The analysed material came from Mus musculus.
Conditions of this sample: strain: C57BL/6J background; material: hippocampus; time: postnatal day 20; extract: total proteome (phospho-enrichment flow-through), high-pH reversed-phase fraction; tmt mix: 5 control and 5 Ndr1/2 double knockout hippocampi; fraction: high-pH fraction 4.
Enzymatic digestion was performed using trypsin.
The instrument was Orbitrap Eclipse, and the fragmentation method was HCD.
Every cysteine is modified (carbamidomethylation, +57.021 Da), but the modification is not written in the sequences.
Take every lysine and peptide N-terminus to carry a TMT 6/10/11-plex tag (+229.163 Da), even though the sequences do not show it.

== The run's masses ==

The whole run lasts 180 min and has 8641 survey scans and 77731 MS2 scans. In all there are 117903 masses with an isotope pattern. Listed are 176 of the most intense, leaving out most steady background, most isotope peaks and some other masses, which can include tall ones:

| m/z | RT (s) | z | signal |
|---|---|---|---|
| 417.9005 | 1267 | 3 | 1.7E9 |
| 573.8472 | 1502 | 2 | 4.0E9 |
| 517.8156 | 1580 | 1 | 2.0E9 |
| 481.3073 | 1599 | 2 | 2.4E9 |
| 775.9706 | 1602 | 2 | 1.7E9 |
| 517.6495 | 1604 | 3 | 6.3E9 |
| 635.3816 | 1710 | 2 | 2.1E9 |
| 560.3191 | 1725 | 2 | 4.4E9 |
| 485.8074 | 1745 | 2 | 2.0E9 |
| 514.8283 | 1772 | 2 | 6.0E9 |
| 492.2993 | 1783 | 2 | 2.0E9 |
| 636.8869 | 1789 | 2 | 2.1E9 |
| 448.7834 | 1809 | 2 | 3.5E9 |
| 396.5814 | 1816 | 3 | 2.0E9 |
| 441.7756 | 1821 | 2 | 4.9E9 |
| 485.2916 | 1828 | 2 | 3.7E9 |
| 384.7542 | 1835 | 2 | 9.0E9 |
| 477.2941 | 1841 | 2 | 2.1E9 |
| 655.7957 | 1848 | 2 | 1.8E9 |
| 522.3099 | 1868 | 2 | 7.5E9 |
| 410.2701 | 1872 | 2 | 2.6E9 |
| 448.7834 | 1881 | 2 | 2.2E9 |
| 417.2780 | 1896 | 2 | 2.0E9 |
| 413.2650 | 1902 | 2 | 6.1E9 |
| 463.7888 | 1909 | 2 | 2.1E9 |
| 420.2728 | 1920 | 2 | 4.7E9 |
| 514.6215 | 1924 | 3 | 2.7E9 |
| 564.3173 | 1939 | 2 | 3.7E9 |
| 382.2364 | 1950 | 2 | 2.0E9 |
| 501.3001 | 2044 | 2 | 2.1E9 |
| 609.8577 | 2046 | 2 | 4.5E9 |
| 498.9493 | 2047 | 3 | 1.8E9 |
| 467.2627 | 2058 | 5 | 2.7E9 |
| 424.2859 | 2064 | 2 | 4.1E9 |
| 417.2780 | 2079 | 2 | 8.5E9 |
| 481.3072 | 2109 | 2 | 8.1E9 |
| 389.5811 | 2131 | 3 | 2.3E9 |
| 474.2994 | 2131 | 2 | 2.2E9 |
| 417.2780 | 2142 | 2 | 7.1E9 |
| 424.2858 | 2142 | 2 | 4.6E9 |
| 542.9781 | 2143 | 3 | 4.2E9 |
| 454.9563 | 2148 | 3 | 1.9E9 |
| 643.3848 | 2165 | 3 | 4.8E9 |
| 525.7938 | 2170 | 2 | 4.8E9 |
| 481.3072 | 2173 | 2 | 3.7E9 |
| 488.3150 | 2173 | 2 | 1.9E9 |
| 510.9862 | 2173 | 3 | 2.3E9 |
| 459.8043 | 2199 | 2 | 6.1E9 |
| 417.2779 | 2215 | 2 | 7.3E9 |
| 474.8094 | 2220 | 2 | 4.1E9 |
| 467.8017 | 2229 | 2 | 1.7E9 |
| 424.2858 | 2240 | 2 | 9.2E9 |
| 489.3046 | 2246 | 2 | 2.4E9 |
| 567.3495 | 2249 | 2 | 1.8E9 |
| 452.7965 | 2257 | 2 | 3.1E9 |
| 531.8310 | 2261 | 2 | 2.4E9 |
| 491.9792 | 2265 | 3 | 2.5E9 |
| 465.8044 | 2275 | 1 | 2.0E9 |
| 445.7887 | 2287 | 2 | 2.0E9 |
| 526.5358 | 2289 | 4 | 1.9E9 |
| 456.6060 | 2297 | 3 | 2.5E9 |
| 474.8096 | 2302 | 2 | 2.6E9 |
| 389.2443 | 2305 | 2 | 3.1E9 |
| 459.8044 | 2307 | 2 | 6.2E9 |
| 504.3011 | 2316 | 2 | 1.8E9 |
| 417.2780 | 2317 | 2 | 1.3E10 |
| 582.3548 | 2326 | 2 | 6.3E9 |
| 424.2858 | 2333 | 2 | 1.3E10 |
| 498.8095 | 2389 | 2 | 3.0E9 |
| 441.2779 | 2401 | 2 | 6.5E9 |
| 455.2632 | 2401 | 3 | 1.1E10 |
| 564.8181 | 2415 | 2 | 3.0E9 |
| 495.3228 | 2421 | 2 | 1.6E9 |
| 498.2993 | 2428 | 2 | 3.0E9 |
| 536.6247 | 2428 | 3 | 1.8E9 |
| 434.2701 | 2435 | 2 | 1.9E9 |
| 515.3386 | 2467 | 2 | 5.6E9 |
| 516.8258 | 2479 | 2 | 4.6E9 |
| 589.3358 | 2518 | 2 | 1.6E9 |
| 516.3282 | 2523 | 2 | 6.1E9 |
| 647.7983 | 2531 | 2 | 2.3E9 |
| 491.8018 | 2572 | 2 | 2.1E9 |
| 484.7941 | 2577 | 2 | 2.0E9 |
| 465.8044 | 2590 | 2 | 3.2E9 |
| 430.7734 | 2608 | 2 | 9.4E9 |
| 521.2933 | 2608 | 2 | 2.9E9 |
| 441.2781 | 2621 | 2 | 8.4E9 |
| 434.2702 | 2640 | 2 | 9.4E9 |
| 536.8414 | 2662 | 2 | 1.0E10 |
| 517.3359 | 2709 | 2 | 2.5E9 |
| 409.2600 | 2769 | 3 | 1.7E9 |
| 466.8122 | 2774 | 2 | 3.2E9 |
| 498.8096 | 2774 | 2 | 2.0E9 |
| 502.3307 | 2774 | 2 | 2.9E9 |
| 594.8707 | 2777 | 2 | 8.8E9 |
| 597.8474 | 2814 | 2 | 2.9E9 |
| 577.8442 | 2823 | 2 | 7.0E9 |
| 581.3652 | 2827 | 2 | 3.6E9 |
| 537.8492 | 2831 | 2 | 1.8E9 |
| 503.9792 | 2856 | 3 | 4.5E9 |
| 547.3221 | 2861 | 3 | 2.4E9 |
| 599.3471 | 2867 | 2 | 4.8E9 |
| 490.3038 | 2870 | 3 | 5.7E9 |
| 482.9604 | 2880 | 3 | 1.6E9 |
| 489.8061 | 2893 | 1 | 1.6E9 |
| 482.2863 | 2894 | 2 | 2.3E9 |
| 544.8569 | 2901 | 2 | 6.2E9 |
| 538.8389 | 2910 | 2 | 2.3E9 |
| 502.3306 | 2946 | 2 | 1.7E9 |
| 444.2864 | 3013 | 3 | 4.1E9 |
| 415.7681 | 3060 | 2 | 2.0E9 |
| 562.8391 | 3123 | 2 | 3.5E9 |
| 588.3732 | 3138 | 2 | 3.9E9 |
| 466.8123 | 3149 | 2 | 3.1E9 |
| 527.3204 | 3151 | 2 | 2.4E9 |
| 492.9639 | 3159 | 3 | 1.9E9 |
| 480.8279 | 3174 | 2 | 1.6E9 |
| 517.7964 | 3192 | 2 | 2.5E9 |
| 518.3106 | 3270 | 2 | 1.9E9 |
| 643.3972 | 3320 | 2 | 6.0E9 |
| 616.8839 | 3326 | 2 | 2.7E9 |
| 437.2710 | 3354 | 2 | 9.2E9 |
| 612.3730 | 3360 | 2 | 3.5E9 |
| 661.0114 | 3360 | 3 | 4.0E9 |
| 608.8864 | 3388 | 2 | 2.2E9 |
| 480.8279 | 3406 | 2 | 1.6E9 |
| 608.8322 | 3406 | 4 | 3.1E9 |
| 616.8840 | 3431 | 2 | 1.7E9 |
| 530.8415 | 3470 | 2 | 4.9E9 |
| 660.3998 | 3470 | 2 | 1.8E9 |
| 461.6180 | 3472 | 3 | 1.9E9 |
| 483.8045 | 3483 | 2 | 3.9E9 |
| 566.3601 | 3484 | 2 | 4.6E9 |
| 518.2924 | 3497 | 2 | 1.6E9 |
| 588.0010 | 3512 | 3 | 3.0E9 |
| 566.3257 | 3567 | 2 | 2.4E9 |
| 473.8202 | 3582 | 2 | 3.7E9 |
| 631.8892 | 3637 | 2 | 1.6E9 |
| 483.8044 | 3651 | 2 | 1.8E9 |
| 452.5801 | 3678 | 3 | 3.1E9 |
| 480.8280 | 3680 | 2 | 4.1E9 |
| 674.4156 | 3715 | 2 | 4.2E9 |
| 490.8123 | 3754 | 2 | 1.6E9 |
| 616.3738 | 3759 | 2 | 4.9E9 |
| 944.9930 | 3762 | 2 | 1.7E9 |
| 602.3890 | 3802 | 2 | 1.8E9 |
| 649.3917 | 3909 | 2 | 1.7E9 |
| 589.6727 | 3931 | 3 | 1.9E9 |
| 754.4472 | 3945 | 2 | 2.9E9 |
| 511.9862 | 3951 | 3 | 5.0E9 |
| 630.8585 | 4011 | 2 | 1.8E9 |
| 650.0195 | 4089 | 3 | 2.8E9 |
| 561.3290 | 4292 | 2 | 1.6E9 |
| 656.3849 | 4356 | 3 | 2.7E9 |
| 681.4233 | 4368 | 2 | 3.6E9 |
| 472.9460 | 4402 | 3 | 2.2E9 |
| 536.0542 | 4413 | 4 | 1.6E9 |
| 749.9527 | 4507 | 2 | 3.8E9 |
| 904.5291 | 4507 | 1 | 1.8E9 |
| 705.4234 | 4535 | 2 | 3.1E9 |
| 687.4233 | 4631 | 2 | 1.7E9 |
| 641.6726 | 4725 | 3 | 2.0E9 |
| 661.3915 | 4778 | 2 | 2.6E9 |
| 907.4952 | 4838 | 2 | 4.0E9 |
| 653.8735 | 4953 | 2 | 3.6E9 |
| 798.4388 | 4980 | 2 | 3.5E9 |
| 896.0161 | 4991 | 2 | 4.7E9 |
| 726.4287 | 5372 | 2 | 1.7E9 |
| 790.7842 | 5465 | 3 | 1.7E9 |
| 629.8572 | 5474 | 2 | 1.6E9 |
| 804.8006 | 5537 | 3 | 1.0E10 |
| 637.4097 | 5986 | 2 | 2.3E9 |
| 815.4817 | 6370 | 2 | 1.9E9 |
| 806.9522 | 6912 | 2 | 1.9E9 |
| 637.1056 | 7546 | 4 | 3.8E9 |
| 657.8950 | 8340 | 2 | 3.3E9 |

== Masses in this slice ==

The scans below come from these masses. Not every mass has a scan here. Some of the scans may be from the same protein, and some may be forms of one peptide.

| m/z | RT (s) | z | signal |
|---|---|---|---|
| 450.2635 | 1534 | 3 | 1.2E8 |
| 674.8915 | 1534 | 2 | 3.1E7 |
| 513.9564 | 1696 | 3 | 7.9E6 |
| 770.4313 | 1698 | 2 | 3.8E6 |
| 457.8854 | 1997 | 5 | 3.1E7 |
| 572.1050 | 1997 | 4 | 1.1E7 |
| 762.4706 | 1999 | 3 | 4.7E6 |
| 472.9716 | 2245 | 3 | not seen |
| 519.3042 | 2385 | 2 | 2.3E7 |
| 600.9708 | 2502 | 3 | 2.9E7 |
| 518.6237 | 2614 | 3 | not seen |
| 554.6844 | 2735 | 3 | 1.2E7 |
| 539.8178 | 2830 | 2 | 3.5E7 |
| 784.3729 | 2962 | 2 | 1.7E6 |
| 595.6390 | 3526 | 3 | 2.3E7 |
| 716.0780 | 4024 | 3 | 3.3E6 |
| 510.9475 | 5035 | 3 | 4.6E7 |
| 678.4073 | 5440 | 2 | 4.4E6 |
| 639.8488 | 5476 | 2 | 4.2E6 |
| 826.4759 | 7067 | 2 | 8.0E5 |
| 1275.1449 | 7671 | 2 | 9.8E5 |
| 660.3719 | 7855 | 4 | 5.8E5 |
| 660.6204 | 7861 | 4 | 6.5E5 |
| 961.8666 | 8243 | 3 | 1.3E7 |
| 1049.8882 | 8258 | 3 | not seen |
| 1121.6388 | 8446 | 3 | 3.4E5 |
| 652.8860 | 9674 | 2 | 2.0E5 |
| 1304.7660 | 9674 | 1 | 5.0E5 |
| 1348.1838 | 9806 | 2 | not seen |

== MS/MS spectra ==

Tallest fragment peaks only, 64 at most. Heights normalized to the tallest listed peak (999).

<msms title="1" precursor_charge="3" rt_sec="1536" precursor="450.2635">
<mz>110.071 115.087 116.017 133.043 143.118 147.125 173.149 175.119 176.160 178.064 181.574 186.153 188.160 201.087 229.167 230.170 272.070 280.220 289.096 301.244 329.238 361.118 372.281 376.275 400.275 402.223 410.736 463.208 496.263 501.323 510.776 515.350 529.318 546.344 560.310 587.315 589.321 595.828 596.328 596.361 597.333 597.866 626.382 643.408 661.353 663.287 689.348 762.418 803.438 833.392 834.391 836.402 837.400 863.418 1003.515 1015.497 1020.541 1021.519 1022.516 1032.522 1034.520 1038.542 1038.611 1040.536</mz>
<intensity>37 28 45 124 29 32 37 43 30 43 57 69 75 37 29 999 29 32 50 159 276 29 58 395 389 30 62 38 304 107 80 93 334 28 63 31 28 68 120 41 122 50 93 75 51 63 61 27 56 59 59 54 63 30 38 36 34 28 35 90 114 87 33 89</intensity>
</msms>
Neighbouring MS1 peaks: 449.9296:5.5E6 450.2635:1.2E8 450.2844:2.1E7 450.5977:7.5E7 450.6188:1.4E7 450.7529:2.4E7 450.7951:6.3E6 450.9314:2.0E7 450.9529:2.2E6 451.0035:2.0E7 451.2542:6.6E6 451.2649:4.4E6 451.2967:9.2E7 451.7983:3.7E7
Leading candidate: VAECQRK
Reliability: fairly confident
Alternatives: none close
Source protein: Hsp90 co-chaperone Cdc37 (Cdc37, Q61081)
Matched peaks: imm. C(cam) at 133.043; cleaved tag at 230.170; a1 at 301.244; b1 at 329.238; internal-AEC at 361.118; a2 at 372.281; y1 at 376.275; b2 at 400.275; y4-NH3^2 at 402.223; y4^2 at 410.736; a3 at 501.323; y6^2 at 510.776; y2-NH3 at 515.350; b3 at 529.318; y3-NH3 at 643.408; a4 at 661.353; b4 at 689.348; y4-NH3 at 803.438; y6-NH3 at 1003.515; y6 at 1020.541

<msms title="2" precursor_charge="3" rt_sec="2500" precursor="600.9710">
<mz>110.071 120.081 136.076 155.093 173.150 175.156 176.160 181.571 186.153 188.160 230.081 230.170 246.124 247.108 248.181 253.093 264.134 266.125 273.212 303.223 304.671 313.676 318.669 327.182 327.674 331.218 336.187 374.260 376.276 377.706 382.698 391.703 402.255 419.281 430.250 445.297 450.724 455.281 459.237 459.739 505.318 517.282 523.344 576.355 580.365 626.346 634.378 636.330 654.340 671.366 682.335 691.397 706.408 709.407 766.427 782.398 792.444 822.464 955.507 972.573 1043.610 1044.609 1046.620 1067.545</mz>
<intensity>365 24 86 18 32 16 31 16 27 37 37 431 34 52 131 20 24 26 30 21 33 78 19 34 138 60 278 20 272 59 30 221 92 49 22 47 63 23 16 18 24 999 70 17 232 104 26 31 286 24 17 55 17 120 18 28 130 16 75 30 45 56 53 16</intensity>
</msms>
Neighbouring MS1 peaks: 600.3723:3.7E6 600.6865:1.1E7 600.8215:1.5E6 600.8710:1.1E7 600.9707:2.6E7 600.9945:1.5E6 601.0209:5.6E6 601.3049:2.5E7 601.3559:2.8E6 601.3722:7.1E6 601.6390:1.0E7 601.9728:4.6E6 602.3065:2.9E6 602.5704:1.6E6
Leading candidate: TADHQYM[+15.9949]EGFK
Reliability: confident
Alternatives: none close
Source protein: Hsp90 co-chaperone Cdc37 (Cdc37, Q61081)
Matched peaks: imm. H at 110.071; imm. F at 120.081; imm. Y at 136.076; cleaved tag at 230.170; internal-DH at 253.093; internal-HQ at 266.125; a1 at 303.223; b4-H2O^2 at 318.669; b4^2 at 327.674; b1 at 331.218; a2 at 374.260; y1 at 376.276; b5-H2O^2 at 382.698; b5^2 at 391.703; b2 at 402.255; b3 at 517.282; y2 at 523.344; y3 at 580.365; a4 at 626.346; b4-H2O at 636.330; b4 at 654.340; y4-H2O at 691.397; y4 at 709.407; b5 at 782.398; y5-CH4SO at 792.444; y6-CH4SO at 955.507

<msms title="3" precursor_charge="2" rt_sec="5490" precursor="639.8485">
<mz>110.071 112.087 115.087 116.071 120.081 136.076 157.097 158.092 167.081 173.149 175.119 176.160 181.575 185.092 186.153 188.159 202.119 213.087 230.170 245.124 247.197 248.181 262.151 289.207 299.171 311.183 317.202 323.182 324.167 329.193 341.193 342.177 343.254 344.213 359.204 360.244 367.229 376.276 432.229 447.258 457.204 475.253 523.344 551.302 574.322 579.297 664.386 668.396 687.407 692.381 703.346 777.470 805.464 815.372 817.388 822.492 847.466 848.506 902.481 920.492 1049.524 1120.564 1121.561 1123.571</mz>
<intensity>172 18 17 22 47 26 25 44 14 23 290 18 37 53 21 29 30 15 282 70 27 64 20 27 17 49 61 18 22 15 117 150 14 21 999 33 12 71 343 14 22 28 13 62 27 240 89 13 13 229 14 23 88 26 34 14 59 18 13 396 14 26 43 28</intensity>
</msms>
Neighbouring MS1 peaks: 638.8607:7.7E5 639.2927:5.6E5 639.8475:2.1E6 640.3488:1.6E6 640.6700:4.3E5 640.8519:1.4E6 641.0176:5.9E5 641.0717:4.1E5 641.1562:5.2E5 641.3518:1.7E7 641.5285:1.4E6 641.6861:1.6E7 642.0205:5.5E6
Leading candidate: SDFLLDPSR
Reliability: confident
Alternatives: none close
Source protein: GRB2-associated and regulator of MAPK protein (Garem1, Q3UFT3)
Matched peaks: imm. R-NH3 at 112.087; imm. F at 120.081; internal-PS-CO at 157.097; y1-NH3 at 158.092; internal-PS-H2O at 167.081; y1 at 175.119; internal-PS at 185.092; internal-DP at 213.087; cleaved tag at 230.170; y2-NH3 at 245.124; y2 at 262.151; a1 at 289.207; b1 at 317.202; y3-H2O at 341.193; y3-NH3 at 342.177; y3 at 359.204; b2 at 432.229; y4-NH3 at 457.204; a3 at 551.302; b3 at 579.297; a4 at 664.386; b4 at 692.381; a5 at 777.470; b5 at 805.464; y7 at 847.466; b6-H2O at 902.481; b6 at 920.492

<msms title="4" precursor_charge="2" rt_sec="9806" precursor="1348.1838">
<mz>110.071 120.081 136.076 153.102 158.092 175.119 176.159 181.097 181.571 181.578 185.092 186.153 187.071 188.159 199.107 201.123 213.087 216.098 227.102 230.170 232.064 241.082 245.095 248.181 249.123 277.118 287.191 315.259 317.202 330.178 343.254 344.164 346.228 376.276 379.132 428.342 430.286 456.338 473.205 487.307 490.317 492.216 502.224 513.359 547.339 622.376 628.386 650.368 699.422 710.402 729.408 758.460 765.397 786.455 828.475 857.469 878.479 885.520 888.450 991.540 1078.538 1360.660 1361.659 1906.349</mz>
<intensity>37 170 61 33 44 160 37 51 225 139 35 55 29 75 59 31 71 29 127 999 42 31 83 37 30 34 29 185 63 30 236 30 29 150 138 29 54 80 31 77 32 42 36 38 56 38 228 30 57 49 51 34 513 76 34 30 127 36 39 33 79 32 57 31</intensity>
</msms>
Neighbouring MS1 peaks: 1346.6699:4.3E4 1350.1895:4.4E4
Leading candidate: LLGDASVSFTDNCVVGIQANTER
Reliability: fairly confident
Alternatives: none close
Source protein: Fumarate hydratase, mitochondrial (Fh, P97807)
Matched peaks: imm. F at 120.081; y1-NH3 at 158.092; y1 at 175.119; cleaved tag at 230.170; a1 at 315.259; b1 at 343.254; a2 at 428.342; b2 at 456.338; y4-NH3 at 502.224; b3 at 513.359; b4 at 628.386; b5 at 699.422; a6 at 758.460; b6 at 786.455; b7 at 885.520; y8 at 888.450; y12 at 1360.660

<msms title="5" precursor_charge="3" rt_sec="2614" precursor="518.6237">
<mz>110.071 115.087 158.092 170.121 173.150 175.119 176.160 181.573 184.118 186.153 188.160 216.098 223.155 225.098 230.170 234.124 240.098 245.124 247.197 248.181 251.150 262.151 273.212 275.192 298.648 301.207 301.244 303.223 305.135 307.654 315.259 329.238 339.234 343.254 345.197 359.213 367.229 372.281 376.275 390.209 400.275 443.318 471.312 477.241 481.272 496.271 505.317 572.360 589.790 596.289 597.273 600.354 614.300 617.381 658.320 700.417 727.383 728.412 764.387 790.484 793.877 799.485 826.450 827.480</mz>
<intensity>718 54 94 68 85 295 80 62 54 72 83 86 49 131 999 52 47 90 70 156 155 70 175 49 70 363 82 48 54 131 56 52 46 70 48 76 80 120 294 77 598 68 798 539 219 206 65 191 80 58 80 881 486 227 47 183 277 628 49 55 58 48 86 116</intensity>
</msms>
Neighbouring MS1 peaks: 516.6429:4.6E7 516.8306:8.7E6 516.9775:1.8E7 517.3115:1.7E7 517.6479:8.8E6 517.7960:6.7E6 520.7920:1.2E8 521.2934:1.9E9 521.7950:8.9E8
Leading candidate: AVAEQVLHSQSR
Reliability: confident
Alternatives: none close
Source protein: OTU domain-containing protein 4 (Otud4, B2RRE7)
Matched peaks: imm. H at 110.071; y1-NH3 at 158.092; y1 at 175.119; internal-SQ at 216.098; internal-LH-CO at 223.155; internal-HS at 225.098; cleaved tag at 230.170; y2-NH3 at 245.124; internal-LH at 251.150; y2 at 262.151; a1 at 273.212; y5-H2O^2 at 298.648; b1 at 301.207; y5^2 at 307.654; a2 at 372.281; y3 at 390.209; b2 at 400.275; a3 at 443.318; b3 at 471.312; y4 at 477.241; a4 at 572.360; y5-H2O at 596.289; y5-NH3 at 597.273; b4 at 600.354; y5 at 614.300; a5 at 700.417; y6 at 727.383; b5 at 728.412; a6 at 799.485; y7 at 826.450; b6 at 827.480

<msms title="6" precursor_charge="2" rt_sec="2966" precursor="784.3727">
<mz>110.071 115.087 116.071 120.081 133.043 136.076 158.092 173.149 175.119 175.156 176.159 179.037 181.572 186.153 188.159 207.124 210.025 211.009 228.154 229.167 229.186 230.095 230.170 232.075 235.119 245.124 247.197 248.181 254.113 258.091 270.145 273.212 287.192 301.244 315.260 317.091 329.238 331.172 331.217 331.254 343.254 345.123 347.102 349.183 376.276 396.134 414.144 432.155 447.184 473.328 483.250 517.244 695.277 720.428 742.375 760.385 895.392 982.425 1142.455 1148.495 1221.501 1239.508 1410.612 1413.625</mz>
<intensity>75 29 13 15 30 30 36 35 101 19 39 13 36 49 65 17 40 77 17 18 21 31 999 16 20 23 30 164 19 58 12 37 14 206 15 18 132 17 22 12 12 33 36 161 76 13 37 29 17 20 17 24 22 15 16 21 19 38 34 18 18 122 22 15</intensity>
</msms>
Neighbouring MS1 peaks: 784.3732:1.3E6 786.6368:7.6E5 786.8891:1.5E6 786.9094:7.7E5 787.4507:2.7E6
Leading candidate: VPCSSLCADSSR
Reliability: confident
Alternatives: none close
Source protein: Peroxisomal ATPase PEX6 (Pex6, Q99LC9)
Matched peaks: imm. C(cam) at 133.043; y1-NH3 at 158.092; y1 at 175.119; cleaved tag at 230.170; y2-NH3 at 245.124; a1 at 301.244; b1 at 329.238; y3-H2O at 331.172; internal-PCS at 345.123; internal-CAD at 347.102; y3 at 349.183; internal-PCSS at 432.155; y4-NH3 at 447.184; y6 at 695.277; b5-H2O at 742.375; b5 at 760.385; y8 at 895.392; y9 at 982.425; y10 at 1142.455; y11-H2O at 1221.501; y11 at 1239.508

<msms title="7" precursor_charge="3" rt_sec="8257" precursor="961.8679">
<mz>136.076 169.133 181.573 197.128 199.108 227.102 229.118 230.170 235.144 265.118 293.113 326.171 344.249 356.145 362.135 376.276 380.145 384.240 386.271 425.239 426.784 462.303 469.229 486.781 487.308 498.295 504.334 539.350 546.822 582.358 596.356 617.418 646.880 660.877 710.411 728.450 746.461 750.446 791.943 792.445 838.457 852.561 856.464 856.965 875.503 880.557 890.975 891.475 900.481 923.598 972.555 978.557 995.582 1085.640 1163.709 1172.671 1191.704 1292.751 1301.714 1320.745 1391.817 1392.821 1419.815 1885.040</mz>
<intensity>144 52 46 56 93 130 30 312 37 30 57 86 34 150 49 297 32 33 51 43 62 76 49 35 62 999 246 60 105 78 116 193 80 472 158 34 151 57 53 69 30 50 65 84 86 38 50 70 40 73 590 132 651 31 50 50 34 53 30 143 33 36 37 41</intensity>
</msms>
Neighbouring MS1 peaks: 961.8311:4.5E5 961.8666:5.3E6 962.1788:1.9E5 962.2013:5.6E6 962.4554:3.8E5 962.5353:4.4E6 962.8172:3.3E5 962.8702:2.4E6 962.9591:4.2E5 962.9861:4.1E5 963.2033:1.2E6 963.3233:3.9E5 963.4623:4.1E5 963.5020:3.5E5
Leading candidate: RLGPGGLDPVEVYESLPEELQK
Reliability: confident
Alternatives: none close
Source protein: Hsp90 co-chaperone Cdc37 (Cdc37, Q61081)
Matched peaks: imm. Y at 136.076; internal-PV-CO at 169.133; internal-PV at 197.128; internal-PE-CO at 199.108; internal-PE at 227.102; internal-LD at 229.118; cleaved tag at 230.170; internal-YE-CO at 265.118; internal-YE at 293.113; internal-LDP at 326.171; internal-PEE at 356.145; internal-YES-H2O at 362.135; y1 at 376.276; internal-YES at 380.145; b6^2 at 384.240; b1 at 386.271; internal-LDPV at 425.239; internal-LPEE at 469.229; y6^2 at 486.781; y2-NH3 at 487.308; b8^2 at 498.295; y2 at 504.334; b3-NH3 at 539.350; b9^2 at 546.822; b10^2 at 596.356; y3 at 617.418; b11^2 at 660.877; b12^2 at 710.411; y4-H2O at 728.450; y4 at 746.461; b6-NH3 at 750.446; b13^2 at 791.943; b13^2 iso1 at 792.445; a7 at 852.561; b14^2 at 856.464; b14^2 iso1 at 856.965; y5 at 875.503; b7 at 880.557; b15-H2O^2 at 890.975; b15-H2O^2 iso1 at 891.475; y6 at 972.555; b8-NH3 at 978.557; b8 at 995.582; y7 at 1085.640; a10 at 1163.709; y8 at 1172.671; b10 at 1191.704; a11 at 1292.751; y9 at 1301.714; b11 at 1320.745; a12 at 1391.817; a12 iso1 at 1392.821; b12 at 1419.815

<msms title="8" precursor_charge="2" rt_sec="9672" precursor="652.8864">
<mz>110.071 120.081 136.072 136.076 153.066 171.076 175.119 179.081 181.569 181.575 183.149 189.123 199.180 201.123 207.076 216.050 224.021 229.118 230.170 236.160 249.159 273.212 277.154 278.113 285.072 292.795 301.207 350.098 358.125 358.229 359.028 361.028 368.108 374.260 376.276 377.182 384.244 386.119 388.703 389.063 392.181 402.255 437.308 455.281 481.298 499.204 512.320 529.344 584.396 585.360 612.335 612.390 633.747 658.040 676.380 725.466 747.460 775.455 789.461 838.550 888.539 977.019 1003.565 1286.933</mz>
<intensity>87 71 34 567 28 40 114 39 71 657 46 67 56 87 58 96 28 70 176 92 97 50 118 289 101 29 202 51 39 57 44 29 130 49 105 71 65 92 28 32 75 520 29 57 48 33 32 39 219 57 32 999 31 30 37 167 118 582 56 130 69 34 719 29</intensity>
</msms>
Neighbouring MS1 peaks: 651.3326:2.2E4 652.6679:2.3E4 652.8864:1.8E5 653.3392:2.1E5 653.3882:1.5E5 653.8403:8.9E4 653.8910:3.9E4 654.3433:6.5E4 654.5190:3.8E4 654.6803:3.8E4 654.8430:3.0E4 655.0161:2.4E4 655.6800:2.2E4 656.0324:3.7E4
Leading candidate: ATPIYLDILG
Reliability: confident
Alternatives: none close
Source protein: NT-3 growth factor receptor (Ntrk3, Q6VNS1)
Matched peaks: imm. Y at 136.076; y2 at 189.123; internal-LD-CO at 201.123; internal-LD at 229.118; cleaved tag at 230.170; internal-IY-CO at 249.159; a1 at 273.212; internal-IY at 277.154; b1 at 301.207; a2 at 374.260; b2-H2O at 384.244; internal-YLD at 392.181; b2 at 402.255; b3-H2O at 481.298; a4 at 584.396; b4 at 612.390; a5 at 747.460; b5 at 775.455; b6 at 888.539; b7 at 1003.565

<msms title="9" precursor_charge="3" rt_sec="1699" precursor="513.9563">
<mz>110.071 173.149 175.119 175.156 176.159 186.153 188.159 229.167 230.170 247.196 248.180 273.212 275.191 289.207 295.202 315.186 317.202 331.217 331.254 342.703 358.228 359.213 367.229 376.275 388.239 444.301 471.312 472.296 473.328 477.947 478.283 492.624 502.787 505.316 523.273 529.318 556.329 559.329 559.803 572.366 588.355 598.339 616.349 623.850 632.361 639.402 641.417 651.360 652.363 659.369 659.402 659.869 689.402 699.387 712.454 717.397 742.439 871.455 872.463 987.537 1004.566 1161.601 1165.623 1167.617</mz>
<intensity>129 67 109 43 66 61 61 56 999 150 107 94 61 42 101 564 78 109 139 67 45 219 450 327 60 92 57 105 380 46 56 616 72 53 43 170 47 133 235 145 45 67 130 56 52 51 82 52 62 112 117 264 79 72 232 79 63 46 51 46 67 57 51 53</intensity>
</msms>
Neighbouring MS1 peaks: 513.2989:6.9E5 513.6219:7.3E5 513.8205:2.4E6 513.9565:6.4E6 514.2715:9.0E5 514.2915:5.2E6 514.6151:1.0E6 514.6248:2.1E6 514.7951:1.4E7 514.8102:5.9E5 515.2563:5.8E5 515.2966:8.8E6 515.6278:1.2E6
Leading candidate: EIGSTM[+15.9949]SGRK
Reliability: confident
Alternatives: none close
Source protein: Histone deacetylase complex subunit SAP18 (Sap18, O55128)
Matched peaks: cleaved tag at 230.170; y3^2 at 295.202; a1 at 331.217; b1 at 359.213; y1 at 376.275; a2 at 444.301; b2 at 472.296; prec-CH4SO^3 at 492.624; b3 at 529.318; y3-NH3 at 572.366; a4 at 588.355; b4-H2O at 598.339; b4 at 616.349; y4-NH3 at 659.402; a5 at 689.402; b5-H2O at 699.387; b5 at 717.397; y8-CH4SO at 1004.566

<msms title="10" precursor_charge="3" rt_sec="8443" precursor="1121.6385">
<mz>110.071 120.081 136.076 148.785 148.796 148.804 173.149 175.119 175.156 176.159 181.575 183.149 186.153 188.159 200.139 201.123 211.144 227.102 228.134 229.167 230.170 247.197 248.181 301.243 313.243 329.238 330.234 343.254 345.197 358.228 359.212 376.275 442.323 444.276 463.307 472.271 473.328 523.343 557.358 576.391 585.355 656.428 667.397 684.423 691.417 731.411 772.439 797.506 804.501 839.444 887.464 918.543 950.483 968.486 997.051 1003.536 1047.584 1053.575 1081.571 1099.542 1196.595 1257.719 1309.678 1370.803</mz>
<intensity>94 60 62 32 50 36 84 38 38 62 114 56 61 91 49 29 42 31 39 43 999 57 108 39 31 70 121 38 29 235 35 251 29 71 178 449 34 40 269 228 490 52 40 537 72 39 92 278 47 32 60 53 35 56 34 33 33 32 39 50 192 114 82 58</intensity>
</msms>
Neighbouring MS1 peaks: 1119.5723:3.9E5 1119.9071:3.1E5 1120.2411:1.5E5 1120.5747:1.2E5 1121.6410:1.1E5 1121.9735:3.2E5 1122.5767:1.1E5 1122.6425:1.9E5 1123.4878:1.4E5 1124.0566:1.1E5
Leading candidate: QNIVLPPDDKGELDLPLENLDLSK
Reliability: confident
Alternatives: none close
Source protein: OTU domain-containing protein 4 (Otud4, B2RRE7)
Matched peaks: internal-LP-CO at 183.149; internal-NI-CO at 200.139; internal-LS at 201.123; internal-LP at 211.144; internal-NI at 228.134; cleaved tag at 230.170; a1 at 330.234; b1 at 358.228; y1 at 376.275; a2 at 444.276; y2 at 463.307; b2 at 472.271; a3 at 557.358; y3 at 576.391; b3 at 585.355; a4 at 656.428; b4-NH3 at 667.397; b4 at 684.423; y4 at 691.417; b5 at 797.506; y5 at 804.501; internal-PPDDKG at 839.444; y6 at 918.543; b14^2 at 997.051; y7 at 1047.584; y9 at 1257.719; y10 at 1370.803

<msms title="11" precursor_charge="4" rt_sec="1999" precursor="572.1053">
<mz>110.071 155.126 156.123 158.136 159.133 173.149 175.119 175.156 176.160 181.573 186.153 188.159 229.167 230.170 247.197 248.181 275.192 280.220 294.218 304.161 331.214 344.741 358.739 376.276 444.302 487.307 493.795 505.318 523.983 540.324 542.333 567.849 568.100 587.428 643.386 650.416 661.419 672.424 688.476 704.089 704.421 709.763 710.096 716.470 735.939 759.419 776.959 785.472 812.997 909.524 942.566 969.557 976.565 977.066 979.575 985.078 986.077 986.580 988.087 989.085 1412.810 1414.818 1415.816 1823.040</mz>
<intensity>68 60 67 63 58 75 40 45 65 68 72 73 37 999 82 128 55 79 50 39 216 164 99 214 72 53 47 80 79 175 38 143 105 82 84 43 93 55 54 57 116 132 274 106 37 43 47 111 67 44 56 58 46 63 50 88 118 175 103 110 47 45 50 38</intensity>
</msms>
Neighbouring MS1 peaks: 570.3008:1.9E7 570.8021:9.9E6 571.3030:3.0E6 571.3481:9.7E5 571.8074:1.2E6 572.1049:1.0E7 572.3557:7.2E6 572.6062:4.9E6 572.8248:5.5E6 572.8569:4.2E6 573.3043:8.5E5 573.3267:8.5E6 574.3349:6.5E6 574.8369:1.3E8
Leading candidate: KEPEKPIDREK
Reliability: confident
Alternatives: none close
Source protein: Histone deacetylase complex subunit SAP18 (Sap18, O55128)
Matched peaks: cleaved tag at 230.170; b1^2 at 294.218; y3^2 at 331.214; b2^2 at 358.739; y1 at 376.276; y2-H2O at 487.307; y6^2 at 493.795; y2 at 505.318; y9^3 at 523.983; b8^3 at 542.333; prec-NH3^4 at 567.849; prec-NH3^4 iso1 at 568.100; b1 at 587.428; b5^2 at 650.416; y3 at 661.419; y7^2 at 672.424; a2 at 688.476; b2 at 716.470; y4-NH3 at 759.419; y9-NH3^2 at 776.959; y9^2 at 785.472; b8^2 at 812.997; internal-PEKPID at 909.524; b4 at 942.566; y6-NH3 at 969.557; y6 at 986.580

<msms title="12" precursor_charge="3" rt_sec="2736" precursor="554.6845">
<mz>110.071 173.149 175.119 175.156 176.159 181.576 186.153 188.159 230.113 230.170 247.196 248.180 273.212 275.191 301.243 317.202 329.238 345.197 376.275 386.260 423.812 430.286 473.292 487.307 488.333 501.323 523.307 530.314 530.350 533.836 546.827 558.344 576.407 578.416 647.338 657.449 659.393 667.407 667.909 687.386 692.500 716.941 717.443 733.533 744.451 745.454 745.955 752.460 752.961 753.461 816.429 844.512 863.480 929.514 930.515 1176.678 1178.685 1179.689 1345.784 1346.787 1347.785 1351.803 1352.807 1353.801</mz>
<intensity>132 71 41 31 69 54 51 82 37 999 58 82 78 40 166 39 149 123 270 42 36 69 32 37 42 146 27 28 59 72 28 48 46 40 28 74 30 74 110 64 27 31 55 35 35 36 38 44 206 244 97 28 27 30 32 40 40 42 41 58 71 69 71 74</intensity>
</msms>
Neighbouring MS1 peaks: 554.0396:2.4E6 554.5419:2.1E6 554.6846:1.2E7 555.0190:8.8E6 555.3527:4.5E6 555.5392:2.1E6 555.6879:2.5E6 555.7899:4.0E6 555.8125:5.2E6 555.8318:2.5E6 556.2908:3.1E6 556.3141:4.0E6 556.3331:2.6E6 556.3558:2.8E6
Leading candidate: VTQEEIKK
Reliability: confident
Alternatives: none close
Source protein: Histone deacetylase complex subunit SAP18 (Sap18, O55128)
Matched peaks: cleaved tag at 230.170; a1 at 301.243; b1 at 329.238; y1 at 376.275; y3^2 at 423.812; b2 at 430.286; y4^2 at 488.333; a3 at 530.350; b3 at 558.344; a4 at 659.393; y7^2 at 667.407; y7^2 iso1 at 667.909; b4 at 687.386; y2 at 733.533; b5 at 816.429; b6 at 929.514; b6 iso1 at 930.515

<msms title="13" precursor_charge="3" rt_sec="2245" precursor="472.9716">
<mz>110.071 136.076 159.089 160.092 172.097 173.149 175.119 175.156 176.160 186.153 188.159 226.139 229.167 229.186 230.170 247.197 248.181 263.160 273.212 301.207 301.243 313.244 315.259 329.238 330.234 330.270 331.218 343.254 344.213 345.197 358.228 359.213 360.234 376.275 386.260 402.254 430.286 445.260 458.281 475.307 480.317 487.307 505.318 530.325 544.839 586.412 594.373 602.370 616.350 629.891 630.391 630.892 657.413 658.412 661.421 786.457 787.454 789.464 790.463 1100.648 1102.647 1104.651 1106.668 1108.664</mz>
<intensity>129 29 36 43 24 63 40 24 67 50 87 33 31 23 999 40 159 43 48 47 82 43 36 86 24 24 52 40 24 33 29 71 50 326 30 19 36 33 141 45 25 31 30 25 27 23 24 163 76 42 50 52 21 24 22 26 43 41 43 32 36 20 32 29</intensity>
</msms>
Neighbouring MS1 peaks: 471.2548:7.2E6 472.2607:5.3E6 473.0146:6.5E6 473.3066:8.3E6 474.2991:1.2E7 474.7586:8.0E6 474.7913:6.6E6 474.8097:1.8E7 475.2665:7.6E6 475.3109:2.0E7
Leading candidate: EVKSALRR
Reliability: leaning
Alternatives: none close
Source protein: Olfactory receptor (Or2b7, Q7TQU0), if the peptide is right
Matched peaks: y1 at 175.119; cleaved tag at 230.170; y2 at 331.218; b1 at 359.213; a2 at 430.286; b2 at 458.281; y6^2 at 480.317; b5^2 at 487.307; y5 at 602.370

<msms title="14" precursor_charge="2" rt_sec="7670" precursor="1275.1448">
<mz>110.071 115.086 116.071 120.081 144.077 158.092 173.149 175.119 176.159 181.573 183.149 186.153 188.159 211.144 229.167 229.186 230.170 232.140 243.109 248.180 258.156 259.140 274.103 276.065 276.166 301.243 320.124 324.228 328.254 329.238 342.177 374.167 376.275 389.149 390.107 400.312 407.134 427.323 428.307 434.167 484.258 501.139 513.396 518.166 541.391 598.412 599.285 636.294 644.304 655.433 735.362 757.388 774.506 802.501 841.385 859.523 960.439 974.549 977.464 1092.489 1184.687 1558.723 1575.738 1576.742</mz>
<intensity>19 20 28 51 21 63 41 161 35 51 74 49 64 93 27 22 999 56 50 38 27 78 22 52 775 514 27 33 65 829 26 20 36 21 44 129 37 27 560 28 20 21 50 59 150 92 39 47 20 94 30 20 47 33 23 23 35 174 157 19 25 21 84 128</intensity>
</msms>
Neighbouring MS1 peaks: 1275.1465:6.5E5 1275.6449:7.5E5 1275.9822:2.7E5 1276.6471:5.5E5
Leading candidate: VVIGGFGDPLICDNQVSTGDTR
Reliability: confident
Alternatives: none close
Source protein: Agrin (Agrn, M0QWP1)
Matched peaks: imm. F at 120.081; y1-NH3 at 158.092; y1 at 175.119; internal-PL-CO at 183.149; internal-PL at 211.144; cleaved tag at 230.170; internal-NQ at 243.109; y2-H2O at 258.156; y2-NH3 at 259.140; internal-TGD at 274.103; internal-CD at 276.065; y2 at 276.166; a1 at 301.243; internal-FGD at 320.124; internal-PLI at 324.228; b1 at 329.238; internal-NQV at 342.177; y3-NH3 at 374.167; internal-ICD at 389.149; internal-CDN at 390.107; a2 at 400.312; b2 at 428.307; internal-PLIC at 484.258; a3 at 513.396; internal-CDNQ at 518.166; b3 at 541.391; b4 at 598.412; internal-PLICD at 599.285; y6 at 636.294; b5 at 655.433; y7 at 735.362; a6 at 774.506; b6 at 802.501; b7 at 859.523; y9-NH3 at 960.439; b8 at 974.549; y9 at 977.464; y10 at 1092.489; b10 at 1184.687; y14-NH3 at 1558.723; y14 at 1575.738; y14 iso1 at 1576.742

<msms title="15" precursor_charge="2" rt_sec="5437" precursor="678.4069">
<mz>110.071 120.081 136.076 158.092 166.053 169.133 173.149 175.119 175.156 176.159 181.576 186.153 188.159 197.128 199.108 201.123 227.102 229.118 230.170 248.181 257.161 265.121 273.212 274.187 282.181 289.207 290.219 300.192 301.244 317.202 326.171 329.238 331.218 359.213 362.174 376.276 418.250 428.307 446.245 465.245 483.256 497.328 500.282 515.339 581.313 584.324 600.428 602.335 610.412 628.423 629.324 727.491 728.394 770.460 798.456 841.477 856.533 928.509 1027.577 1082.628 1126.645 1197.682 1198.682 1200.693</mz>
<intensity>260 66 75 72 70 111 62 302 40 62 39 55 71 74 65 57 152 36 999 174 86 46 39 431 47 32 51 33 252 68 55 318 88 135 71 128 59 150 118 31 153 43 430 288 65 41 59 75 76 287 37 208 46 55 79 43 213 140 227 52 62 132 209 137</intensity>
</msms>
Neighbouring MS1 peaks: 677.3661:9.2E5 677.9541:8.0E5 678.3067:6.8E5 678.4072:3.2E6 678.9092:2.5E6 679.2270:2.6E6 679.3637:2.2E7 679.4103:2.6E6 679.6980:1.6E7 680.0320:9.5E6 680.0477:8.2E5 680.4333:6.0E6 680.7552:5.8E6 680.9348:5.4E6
Leading candidate: VVSLVEPEVR
Reliability: confident
Alternatives: none close
Source protein: NT-3 growth factor receptor (Ntrk3, Q6VNS1)
Matched peaks: y1-NH3 at 158.092; y1 at 175.119; internal-EP-CO at 199.108; internal-SL at 201.123; internal-EP at 227.102; internal-VE at 229.118; cleaved tag at 230.170; y2-NH3 at 257.161; y2 at 274.187; internal-VSL-H2O at 282.181; internal-VSL at 300.192; a1 at 301.244; internal-VEP at 326.171; b1 at 329.238; b2 at 428.307; y4-NH3 at 483.256; b3-H2O at 497.328; y4 at 500.282; b3 at 515.339; a4 at 600.428; b4-H2O at 610.412; b4 at 628.423; y5 at 629.324; b5 at 727.491; y6 at 728.394; y7 at 841.477; b6 at 856.533; y8 at 928.509; y9 at 1027.577; b8 at 1082.628

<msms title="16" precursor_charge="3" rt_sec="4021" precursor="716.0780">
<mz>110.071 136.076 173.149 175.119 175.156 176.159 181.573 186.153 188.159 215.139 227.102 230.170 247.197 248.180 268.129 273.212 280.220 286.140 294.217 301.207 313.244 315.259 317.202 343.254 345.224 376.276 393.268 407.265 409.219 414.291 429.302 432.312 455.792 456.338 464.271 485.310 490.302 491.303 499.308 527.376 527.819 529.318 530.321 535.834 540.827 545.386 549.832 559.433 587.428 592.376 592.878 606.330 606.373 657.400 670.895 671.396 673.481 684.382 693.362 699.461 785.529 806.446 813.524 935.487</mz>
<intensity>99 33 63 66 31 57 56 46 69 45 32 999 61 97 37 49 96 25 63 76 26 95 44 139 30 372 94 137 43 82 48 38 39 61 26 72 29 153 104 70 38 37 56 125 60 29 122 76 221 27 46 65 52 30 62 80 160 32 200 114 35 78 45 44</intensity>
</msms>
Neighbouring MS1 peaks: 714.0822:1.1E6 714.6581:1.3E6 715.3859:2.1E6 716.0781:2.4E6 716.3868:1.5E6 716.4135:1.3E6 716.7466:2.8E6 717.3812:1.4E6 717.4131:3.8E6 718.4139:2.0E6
Leading candidate: KPEPSTLEISDDK
Reliability: confident
Alternatives: none close
Source protein: OTU domain-containing protein 4 (Otud4, B2RRE7)
Matched peaks: cleaved tag at 230.170; internal-PST-H2O at 268.129; internal-PST at 286.140; b1^2 at 294.217; y1 at 376.276; b3^2 at 407.265; b4^2 at 455.792; b5-H2O^2 at 490.302; y2 at 491.303; b5^2 at 499.308; b6-H2O^2 at 540.827; b6^2 at 549.832; a1 at 559.433; b1 at 587.428; y3 at 606.330; b7^2 at 606.373; b8^2 at 670.895; b8^2 iso1 at 671.396; y4 at 693.362; a3 at 785.529; y5 at 806.446; b3 at 813.524; y6 at 935.487

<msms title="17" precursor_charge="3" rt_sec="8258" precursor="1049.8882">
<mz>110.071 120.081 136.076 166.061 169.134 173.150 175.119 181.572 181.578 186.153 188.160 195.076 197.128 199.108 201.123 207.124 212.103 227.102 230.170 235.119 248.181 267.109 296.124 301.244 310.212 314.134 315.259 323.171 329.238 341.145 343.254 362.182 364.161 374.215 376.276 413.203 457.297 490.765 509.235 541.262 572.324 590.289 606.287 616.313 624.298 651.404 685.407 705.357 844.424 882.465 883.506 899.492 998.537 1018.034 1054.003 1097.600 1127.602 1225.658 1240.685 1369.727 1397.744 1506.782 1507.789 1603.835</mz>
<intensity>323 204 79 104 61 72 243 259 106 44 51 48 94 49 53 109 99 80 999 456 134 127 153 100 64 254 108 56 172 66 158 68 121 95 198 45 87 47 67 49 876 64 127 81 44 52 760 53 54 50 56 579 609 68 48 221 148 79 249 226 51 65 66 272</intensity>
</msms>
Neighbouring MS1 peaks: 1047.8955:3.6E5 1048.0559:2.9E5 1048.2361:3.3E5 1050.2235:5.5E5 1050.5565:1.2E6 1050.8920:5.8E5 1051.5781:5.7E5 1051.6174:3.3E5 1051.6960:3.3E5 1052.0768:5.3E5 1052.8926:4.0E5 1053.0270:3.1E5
Leading candidate: VQDLPTDVQTAFPHELEVPVLSEAQR
Reliability: confident
Alternatives: none close
Source protein: Peroxisomal ATPase PEX6 (Pex6, Q99LC9)
Matched peaks: imm. H at 110.071; imm. F at 120.081; internal-VP-CO at 169.134; y1 at 175.119; internal-VP at 197.128; internal-PT at 199.108; internal-LS at 201.123; internal-PH-CO at 207.124; cleaved tag at 230.170; internal-PH at 235.119; internal-HE at 267.109; internal-PTD-H2O at 296.124; a1 at 301.244; internal-PVL at 310.212; internal-PTD at 314.134; b1 at 329.238; internal-PHE at 364.161; y3 at 374.215; internal-PTDV at 413.203; b2 at 457.297; internal-HELE at 509.235; internal-PTDVQ at 541.262; b3 at 572.324; y5 at 590.289; internal-PHELE at 606.287; b4 at 685.407; internal-PHELEV at 705.357; y8-NH3 at 882.465; b6 at 883.506; y8 at 899.492; b7 at 998.537; b8 at 1097.600; y10 at 1127.602; b9 at 1225.658; y11 at 1240.685; y12 at 1369.727; b11 at 1397.744; y13 at 1506.782; y13 iso1 at 1507.789; y14 at 1603.835

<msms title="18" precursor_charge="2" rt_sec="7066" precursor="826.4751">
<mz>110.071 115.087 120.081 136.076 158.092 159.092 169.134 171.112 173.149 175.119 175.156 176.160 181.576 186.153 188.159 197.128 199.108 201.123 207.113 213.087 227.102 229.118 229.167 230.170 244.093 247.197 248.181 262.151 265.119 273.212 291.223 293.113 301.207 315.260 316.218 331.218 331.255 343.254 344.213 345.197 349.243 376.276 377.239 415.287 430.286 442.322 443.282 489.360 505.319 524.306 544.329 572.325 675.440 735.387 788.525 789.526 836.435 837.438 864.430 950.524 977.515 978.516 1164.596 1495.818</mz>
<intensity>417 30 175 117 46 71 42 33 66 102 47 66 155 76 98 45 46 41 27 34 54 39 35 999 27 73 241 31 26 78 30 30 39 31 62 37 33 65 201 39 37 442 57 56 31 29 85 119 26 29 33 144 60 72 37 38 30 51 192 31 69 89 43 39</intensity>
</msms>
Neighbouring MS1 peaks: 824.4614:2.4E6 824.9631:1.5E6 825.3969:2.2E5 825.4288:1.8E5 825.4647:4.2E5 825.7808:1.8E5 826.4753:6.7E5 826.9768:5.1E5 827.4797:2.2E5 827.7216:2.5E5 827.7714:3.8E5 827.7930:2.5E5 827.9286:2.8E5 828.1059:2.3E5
Leading candidate: NVEYEIWLK
Reliability: confident
Alternatives: none close
Source protein: OTU domain-containing protein 4 (Otud4, B2RRE7)
Matched peaks: imm. Y at 136.076; imm. W at 159.092; cleaved tag at 230.170; a1 at 316.218; b1 at 344.213; y1 at 376.276; a2 at 415.287; b2 at 443.282; y2 at 489.360; a3 at 544.329; b3 at 572.325; y3 at 675.440; b4 at 735.387; y4 at 788.525; y4 iso1 at 789.526; a5 at 836.435; b5 at 864.430; b6 at 977.515

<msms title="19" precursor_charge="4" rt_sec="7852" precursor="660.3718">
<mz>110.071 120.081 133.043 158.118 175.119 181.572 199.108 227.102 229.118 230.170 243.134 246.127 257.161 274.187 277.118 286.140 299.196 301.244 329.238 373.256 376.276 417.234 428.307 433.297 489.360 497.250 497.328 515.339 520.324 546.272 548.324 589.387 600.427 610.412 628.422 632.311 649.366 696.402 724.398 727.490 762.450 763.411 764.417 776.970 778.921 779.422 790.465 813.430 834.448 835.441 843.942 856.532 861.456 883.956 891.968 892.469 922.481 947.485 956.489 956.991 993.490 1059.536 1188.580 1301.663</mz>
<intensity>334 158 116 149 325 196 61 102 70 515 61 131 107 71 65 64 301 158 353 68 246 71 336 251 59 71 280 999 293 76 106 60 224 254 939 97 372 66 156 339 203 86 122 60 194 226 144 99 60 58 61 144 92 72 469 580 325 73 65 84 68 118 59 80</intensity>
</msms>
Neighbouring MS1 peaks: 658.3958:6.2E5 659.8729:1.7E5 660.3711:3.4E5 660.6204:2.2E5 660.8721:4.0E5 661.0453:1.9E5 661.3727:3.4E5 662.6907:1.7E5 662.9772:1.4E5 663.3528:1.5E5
Compared with scan 15, this peptide measures about 1282.66 Da heavier. Shared peaks include that scan's b1, b2, b3, b4, b5, b6, y1 and y2.
Leading candidate: VVSLVEPEVRLEHCIEFVVR
Reliability: confident
Alternatives: none close
Source protein: NT-3 growth factor receptor (Ntrk3, Q6VNS1)
Matched peaks: imm. H at 110.071; imm. F at 120.081; imm. C(cam) at 133.043; y1 at 175.119; internal-EP-CO at 199.108; internal-EP at 227.102; internal-VE at 229.118; cleaved tag at 230.170; internal-LE at 243.134; y2-NH3 at 257.161; y2 at 274.187; internal-EF at 277.118; a1 at 301.244; b1 at 329.238; y3 at 373.256; b2 at 428.307; b3-H2O at 497.328; b3 at 515.339; y4 at 520.324; a4 at 600.427; b4-H2O at 610.412; b4 at 628.422; y5 at 649.366; internal-PEVRLE at 724.398; b5 at 727.490; y6 at 762.450; y12^2 at 778.921; y12^2 iso1 at 779.422; b12^2 at 790.465; b6 at 856.532; y14^2 at 891.968; y14^2 iso1 at 892.469; y7 at 922.481; y15-H2O^2 at 947.485; y15^2 at 956.489; y15^2 iso1 at 956.991; y8 at 1059.536; y9 at 1188.580; y10 at 1301.663

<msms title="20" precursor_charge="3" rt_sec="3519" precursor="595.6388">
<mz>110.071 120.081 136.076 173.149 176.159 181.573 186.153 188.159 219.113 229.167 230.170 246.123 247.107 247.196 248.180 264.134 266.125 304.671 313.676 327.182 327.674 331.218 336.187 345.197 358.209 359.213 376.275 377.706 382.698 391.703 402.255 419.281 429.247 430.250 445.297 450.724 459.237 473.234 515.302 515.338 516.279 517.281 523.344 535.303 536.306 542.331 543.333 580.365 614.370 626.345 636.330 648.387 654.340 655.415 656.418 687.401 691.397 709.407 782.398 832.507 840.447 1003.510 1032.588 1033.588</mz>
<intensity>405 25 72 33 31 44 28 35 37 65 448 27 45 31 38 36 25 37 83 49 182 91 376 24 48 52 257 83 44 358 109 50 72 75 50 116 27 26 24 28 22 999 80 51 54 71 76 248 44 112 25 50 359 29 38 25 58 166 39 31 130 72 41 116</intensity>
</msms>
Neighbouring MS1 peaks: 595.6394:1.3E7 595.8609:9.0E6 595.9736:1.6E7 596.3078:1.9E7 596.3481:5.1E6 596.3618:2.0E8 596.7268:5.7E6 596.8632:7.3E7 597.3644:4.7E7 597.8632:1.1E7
Compared with scan 2, the neutral mass is about 16.00 Da lighter. Recurring here: scan 2's b4, b4^2, b5, b5^2, y1, y2, y3 and y4.
Leading candidate: TADHQYMEGFK
Reliability: confident
Alternatives: none close
Source protein: Hsp90 co-chaperone Cdc37 (Cdc37, Q61081)
Matched peaks: imm. H at 110.071; imm. F at 120.081; imm. Y at 136.076; cleaved tag at 230.170; internal-HQ at 266.125; b4^2 at 327.674; b1 at 331.218; y1 at 376.275; b5-H2O^2 at 382.698; b5^2 at 391.703; b2 at 402.255; b6^2 at 473.234; b3 at 517.281; y2 at 523.344; y3 at 580.365; a4 at 626.345; b4-H2O at 636.330; b4 at 654.340; y4-H2O at 691.397; y4 at 709.407; b5 at 782.398; y5 at 840.447; y6 at 1003.510

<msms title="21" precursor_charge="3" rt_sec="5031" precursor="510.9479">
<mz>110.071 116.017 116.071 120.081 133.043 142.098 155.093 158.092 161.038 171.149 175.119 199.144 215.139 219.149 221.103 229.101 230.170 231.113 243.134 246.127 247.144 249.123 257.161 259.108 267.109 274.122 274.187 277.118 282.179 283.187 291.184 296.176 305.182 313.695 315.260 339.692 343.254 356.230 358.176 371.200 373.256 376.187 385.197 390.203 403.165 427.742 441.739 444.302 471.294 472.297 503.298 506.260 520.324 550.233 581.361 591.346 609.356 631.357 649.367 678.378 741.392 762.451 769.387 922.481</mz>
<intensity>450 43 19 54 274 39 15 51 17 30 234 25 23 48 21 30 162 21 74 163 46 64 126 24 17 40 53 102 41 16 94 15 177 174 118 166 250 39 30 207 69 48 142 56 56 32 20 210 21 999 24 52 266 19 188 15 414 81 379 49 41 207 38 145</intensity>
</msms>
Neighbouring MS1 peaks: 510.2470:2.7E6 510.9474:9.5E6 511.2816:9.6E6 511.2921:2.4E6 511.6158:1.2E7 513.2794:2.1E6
Relative to scan 19, this peptide measures about 1107.64 Da lighter. Recurring here: that scan's y1, y2, y3, y4, y5, y6 and y7.
Leading candidate: LEHCIEFVVR
Reliability: confident
Alternatives: none close
Source protein: NT-3 growth factor receptor (Ntrk3, Q6VNS1)
Matched peaks: imm. H at 110.071; imm. F at 120.081; imm. C(cam) at 133.043; y1-NH3 at 158.092; internal-VV-CO at 171.149; y1 at 175.119; internal-VV at 199.144; internal-IE-CO at 215.139; internal-FV-CO at 219.149; cleaved tag at 230.170; internal-IE at 243.134; internal-CI-CO at 246.127; internal-FV at 247.144; internal-EF-CO at 249.123; y2-NH3 at 257.161; internal-EF-H2O at 259.108; internal-EH at 267.109; internal-CI at 274.122; y2 at 274.187; internal-EF at 277.118; b3-H2O^2 at 296.176; b3^2 at 305.182; a1 at 315.260; b1 at 343.254; y3-NH3 at 356.230; y3 at 373.256; b4-H2O^2 at 376.187; b4^2 at 385.197; internal-IEF at 390.203; internal-CIE at 403.165; b5^2 at 441.739; a2 at 444.302; b2 at 472.297; y4-NH3 at 503.298; b6^2 at 506.260; y4 at 520.324; internal-CIEF at 550.233; a3 at 581.361; b3-H2O at 591.346; b3 at 609.356; y5-H2O at 631.357; y5 at 649.367; a4 at 741.392; y6 at 762.451; b4 at 769.387; y7 at 922.481

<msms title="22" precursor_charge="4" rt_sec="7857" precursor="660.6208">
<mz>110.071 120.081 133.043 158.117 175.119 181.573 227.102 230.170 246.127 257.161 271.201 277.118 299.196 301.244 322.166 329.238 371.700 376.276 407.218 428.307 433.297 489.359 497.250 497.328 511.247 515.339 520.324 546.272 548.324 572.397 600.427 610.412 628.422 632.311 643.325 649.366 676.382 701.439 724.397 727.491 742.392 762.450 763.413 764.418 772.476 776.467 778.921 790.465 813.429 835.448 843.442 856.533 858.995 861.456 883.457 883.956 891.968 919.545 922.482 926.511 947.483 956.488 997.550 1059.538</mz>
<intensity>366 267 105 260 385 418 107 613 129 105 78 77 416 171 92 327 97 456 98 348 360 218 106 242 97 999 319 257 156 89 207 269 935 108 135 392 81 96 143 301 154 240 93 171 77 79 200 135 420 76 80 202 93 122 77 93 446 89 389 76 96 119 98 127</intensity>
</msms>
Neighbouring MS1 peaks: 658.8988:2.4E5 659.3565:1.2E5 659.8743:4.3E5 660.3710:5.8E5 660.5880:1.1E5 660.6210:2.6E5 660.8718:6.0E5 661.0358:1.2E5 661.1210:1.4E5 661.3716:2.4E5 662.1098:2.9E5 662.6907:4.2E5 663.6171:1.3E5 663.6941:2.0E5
Leading candidate: VVSLVEPEVRLEHCIEFVVR isolated at M+1
Reliability: confident
Alternatives: none close
Source protein: NT-3 growth factor receptor (Ntrk3, Q6VNS1)
Matched peaks: imm. H at 110.071; imm. F at 120.081; imm. C(cam) at 133.043; y1 at 175.119; internal-EP at 227.102; cleaved tag at 230.170; y2-NH3 at 257.161; internal-EF at 277.118; a1 at 301.244; b1 at 329.238; b2 at 428.307; b3-H2O at 497.328; b3 at 515.339; y4 at 520.324; a4 at 600.427; b4-H2O at 610.412; b4 at 628.422; y5 at 649.366; internal-PEVRLE at 724.397; b5 at 727.491; y6 at 762.450; y12^2 at 778.921; b12^2 at 790.465; y13^2 at 843.442; b6 at 856.533; b13^2 at 858.995; y14-NH3^2 at 883.457; y14-NH3^2 iso1 at 883.956; y14^2 at 891.968; y7 at 922.482; y15-H2O^2 at 947.483; y15^2 at 956.488; y8 at 1059.538

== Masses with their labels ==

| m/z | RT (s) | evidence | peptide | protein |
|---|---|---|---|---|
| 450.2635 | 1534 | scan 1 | VAECQRK | Cdc37 |
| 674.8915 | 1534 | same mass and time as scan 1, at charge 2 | VAECQRK | Cdc37 |
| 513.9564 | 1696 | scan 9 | EIGSTM[+15.9949]SGRK | Sap18 |
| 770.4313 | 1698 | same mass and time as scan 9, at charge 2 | EIGSTM[+15.9949]SGRK | Sap18 |
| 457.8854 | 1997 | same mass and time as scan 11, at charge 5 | KEPEKPIDREK | Sap18 |
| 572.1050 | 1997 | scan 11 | KEPEKPIDREK | Sap18 |
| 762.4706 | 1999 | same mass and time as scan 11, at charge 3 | KEPEKPIDREK | Sap18 |
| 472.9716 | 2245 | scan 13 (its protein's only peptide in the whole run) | EVKSALRR (uncertain) | Or2b7, if the peptide is right (rests on one peptide) |
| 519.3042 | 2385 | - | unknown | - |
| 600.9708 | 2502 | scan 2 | TADHQYM[+15.9949]EGFK | Cdc37 |
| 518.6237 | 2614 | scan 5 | AVAEQVLHSQSR | Otud4 |
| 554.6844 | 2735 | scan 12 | VTQEEIKK | Sap18 |
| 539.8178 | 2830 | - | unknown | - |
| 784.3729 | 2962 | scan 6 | VPCSSLCADSSR | Pex6 |
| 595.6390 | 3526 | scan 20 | TADHQYMEGFK | Cdc37 |
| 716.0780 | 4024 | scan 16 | KPEPSTLEISDDK | Otud4 |
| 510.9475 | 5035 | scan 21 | LEHCIEFVVR | Ntrk3 |
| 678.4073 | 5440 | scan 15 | VVSLVEPEVR | Ntrk3 |
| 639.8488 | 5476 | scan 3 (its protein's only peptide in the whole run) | SDFLLDPSR | Garem1 (rests on one peptide) |
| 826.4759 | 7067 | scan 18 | NVEYEIWLK | Otud4 |
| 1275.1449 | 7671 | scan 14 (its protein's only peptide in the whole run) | VVIGGFGDPLICDNQVSTGDTR | Agrn (rests on one peptide) |
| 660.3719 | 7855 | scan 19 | VVSLVEPEVRLEHCIEFVVR | Ntrk3 |
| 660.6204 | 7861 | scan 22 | VVSLVEPEVRLEHCIEFVVR isolated at M+1 | Ntrk3 |
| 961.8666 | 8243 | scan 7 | RLGPGGLDPVEVYESLPEELQK | Cdc37 |
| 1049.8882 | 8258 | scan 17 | VQDLPTDVQTAFPHELEVPVLSEAQR | Pex6 |
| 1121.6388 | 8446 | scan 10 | QNIVLPPDDKGELDLPLENLDLSK | Otud4 |
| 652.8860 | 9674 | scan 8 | ATPIYLDILG | Ntrk3 |
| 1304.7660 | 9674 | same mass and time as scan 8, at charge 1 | ATPIYLDILG | Ntrk3 |
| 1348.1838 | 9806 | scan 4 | LLGDASVSFTDNCVVGIQANTER | Fh |

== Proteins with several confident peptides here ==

- Scans 1, 2, 7 and 20: 3 peptides of Hsp90 co-chaperone Cdc37 (Cdc37, Q61081). These scans cover residues 61-67, 244-254 and 287-308 of its 379 residues.
- Scans 5, 10, 16 and 18: 4 peptides of OTU domain-containing protein 4 (Otud4, B2RRE7). These scans cover residues 49-60, 256-264, 526-538 and 873-896 of its 1107 residues.
- Scans 6 and 17: 2 peptides of Peroxisomal ATPase PEX6 (Pex6, Q99LC9). These scans cover residues 495-506 and 577-602 of its 981 residues.
- Scans 8, 15, 19, 21 and 22: 4 peptides of NT-3 growth factor receptor (Ntrk3, Q6VNS1). These scans cover residues 307-326 and 816-825 of its 825 residues.
- Scans 9, 11 and 12: 3 peptides of Histone deacetylase complex subunit SAP18 (Sap18, O55128). These scans cover residues 7-24 and 105-114 of its 153 residues.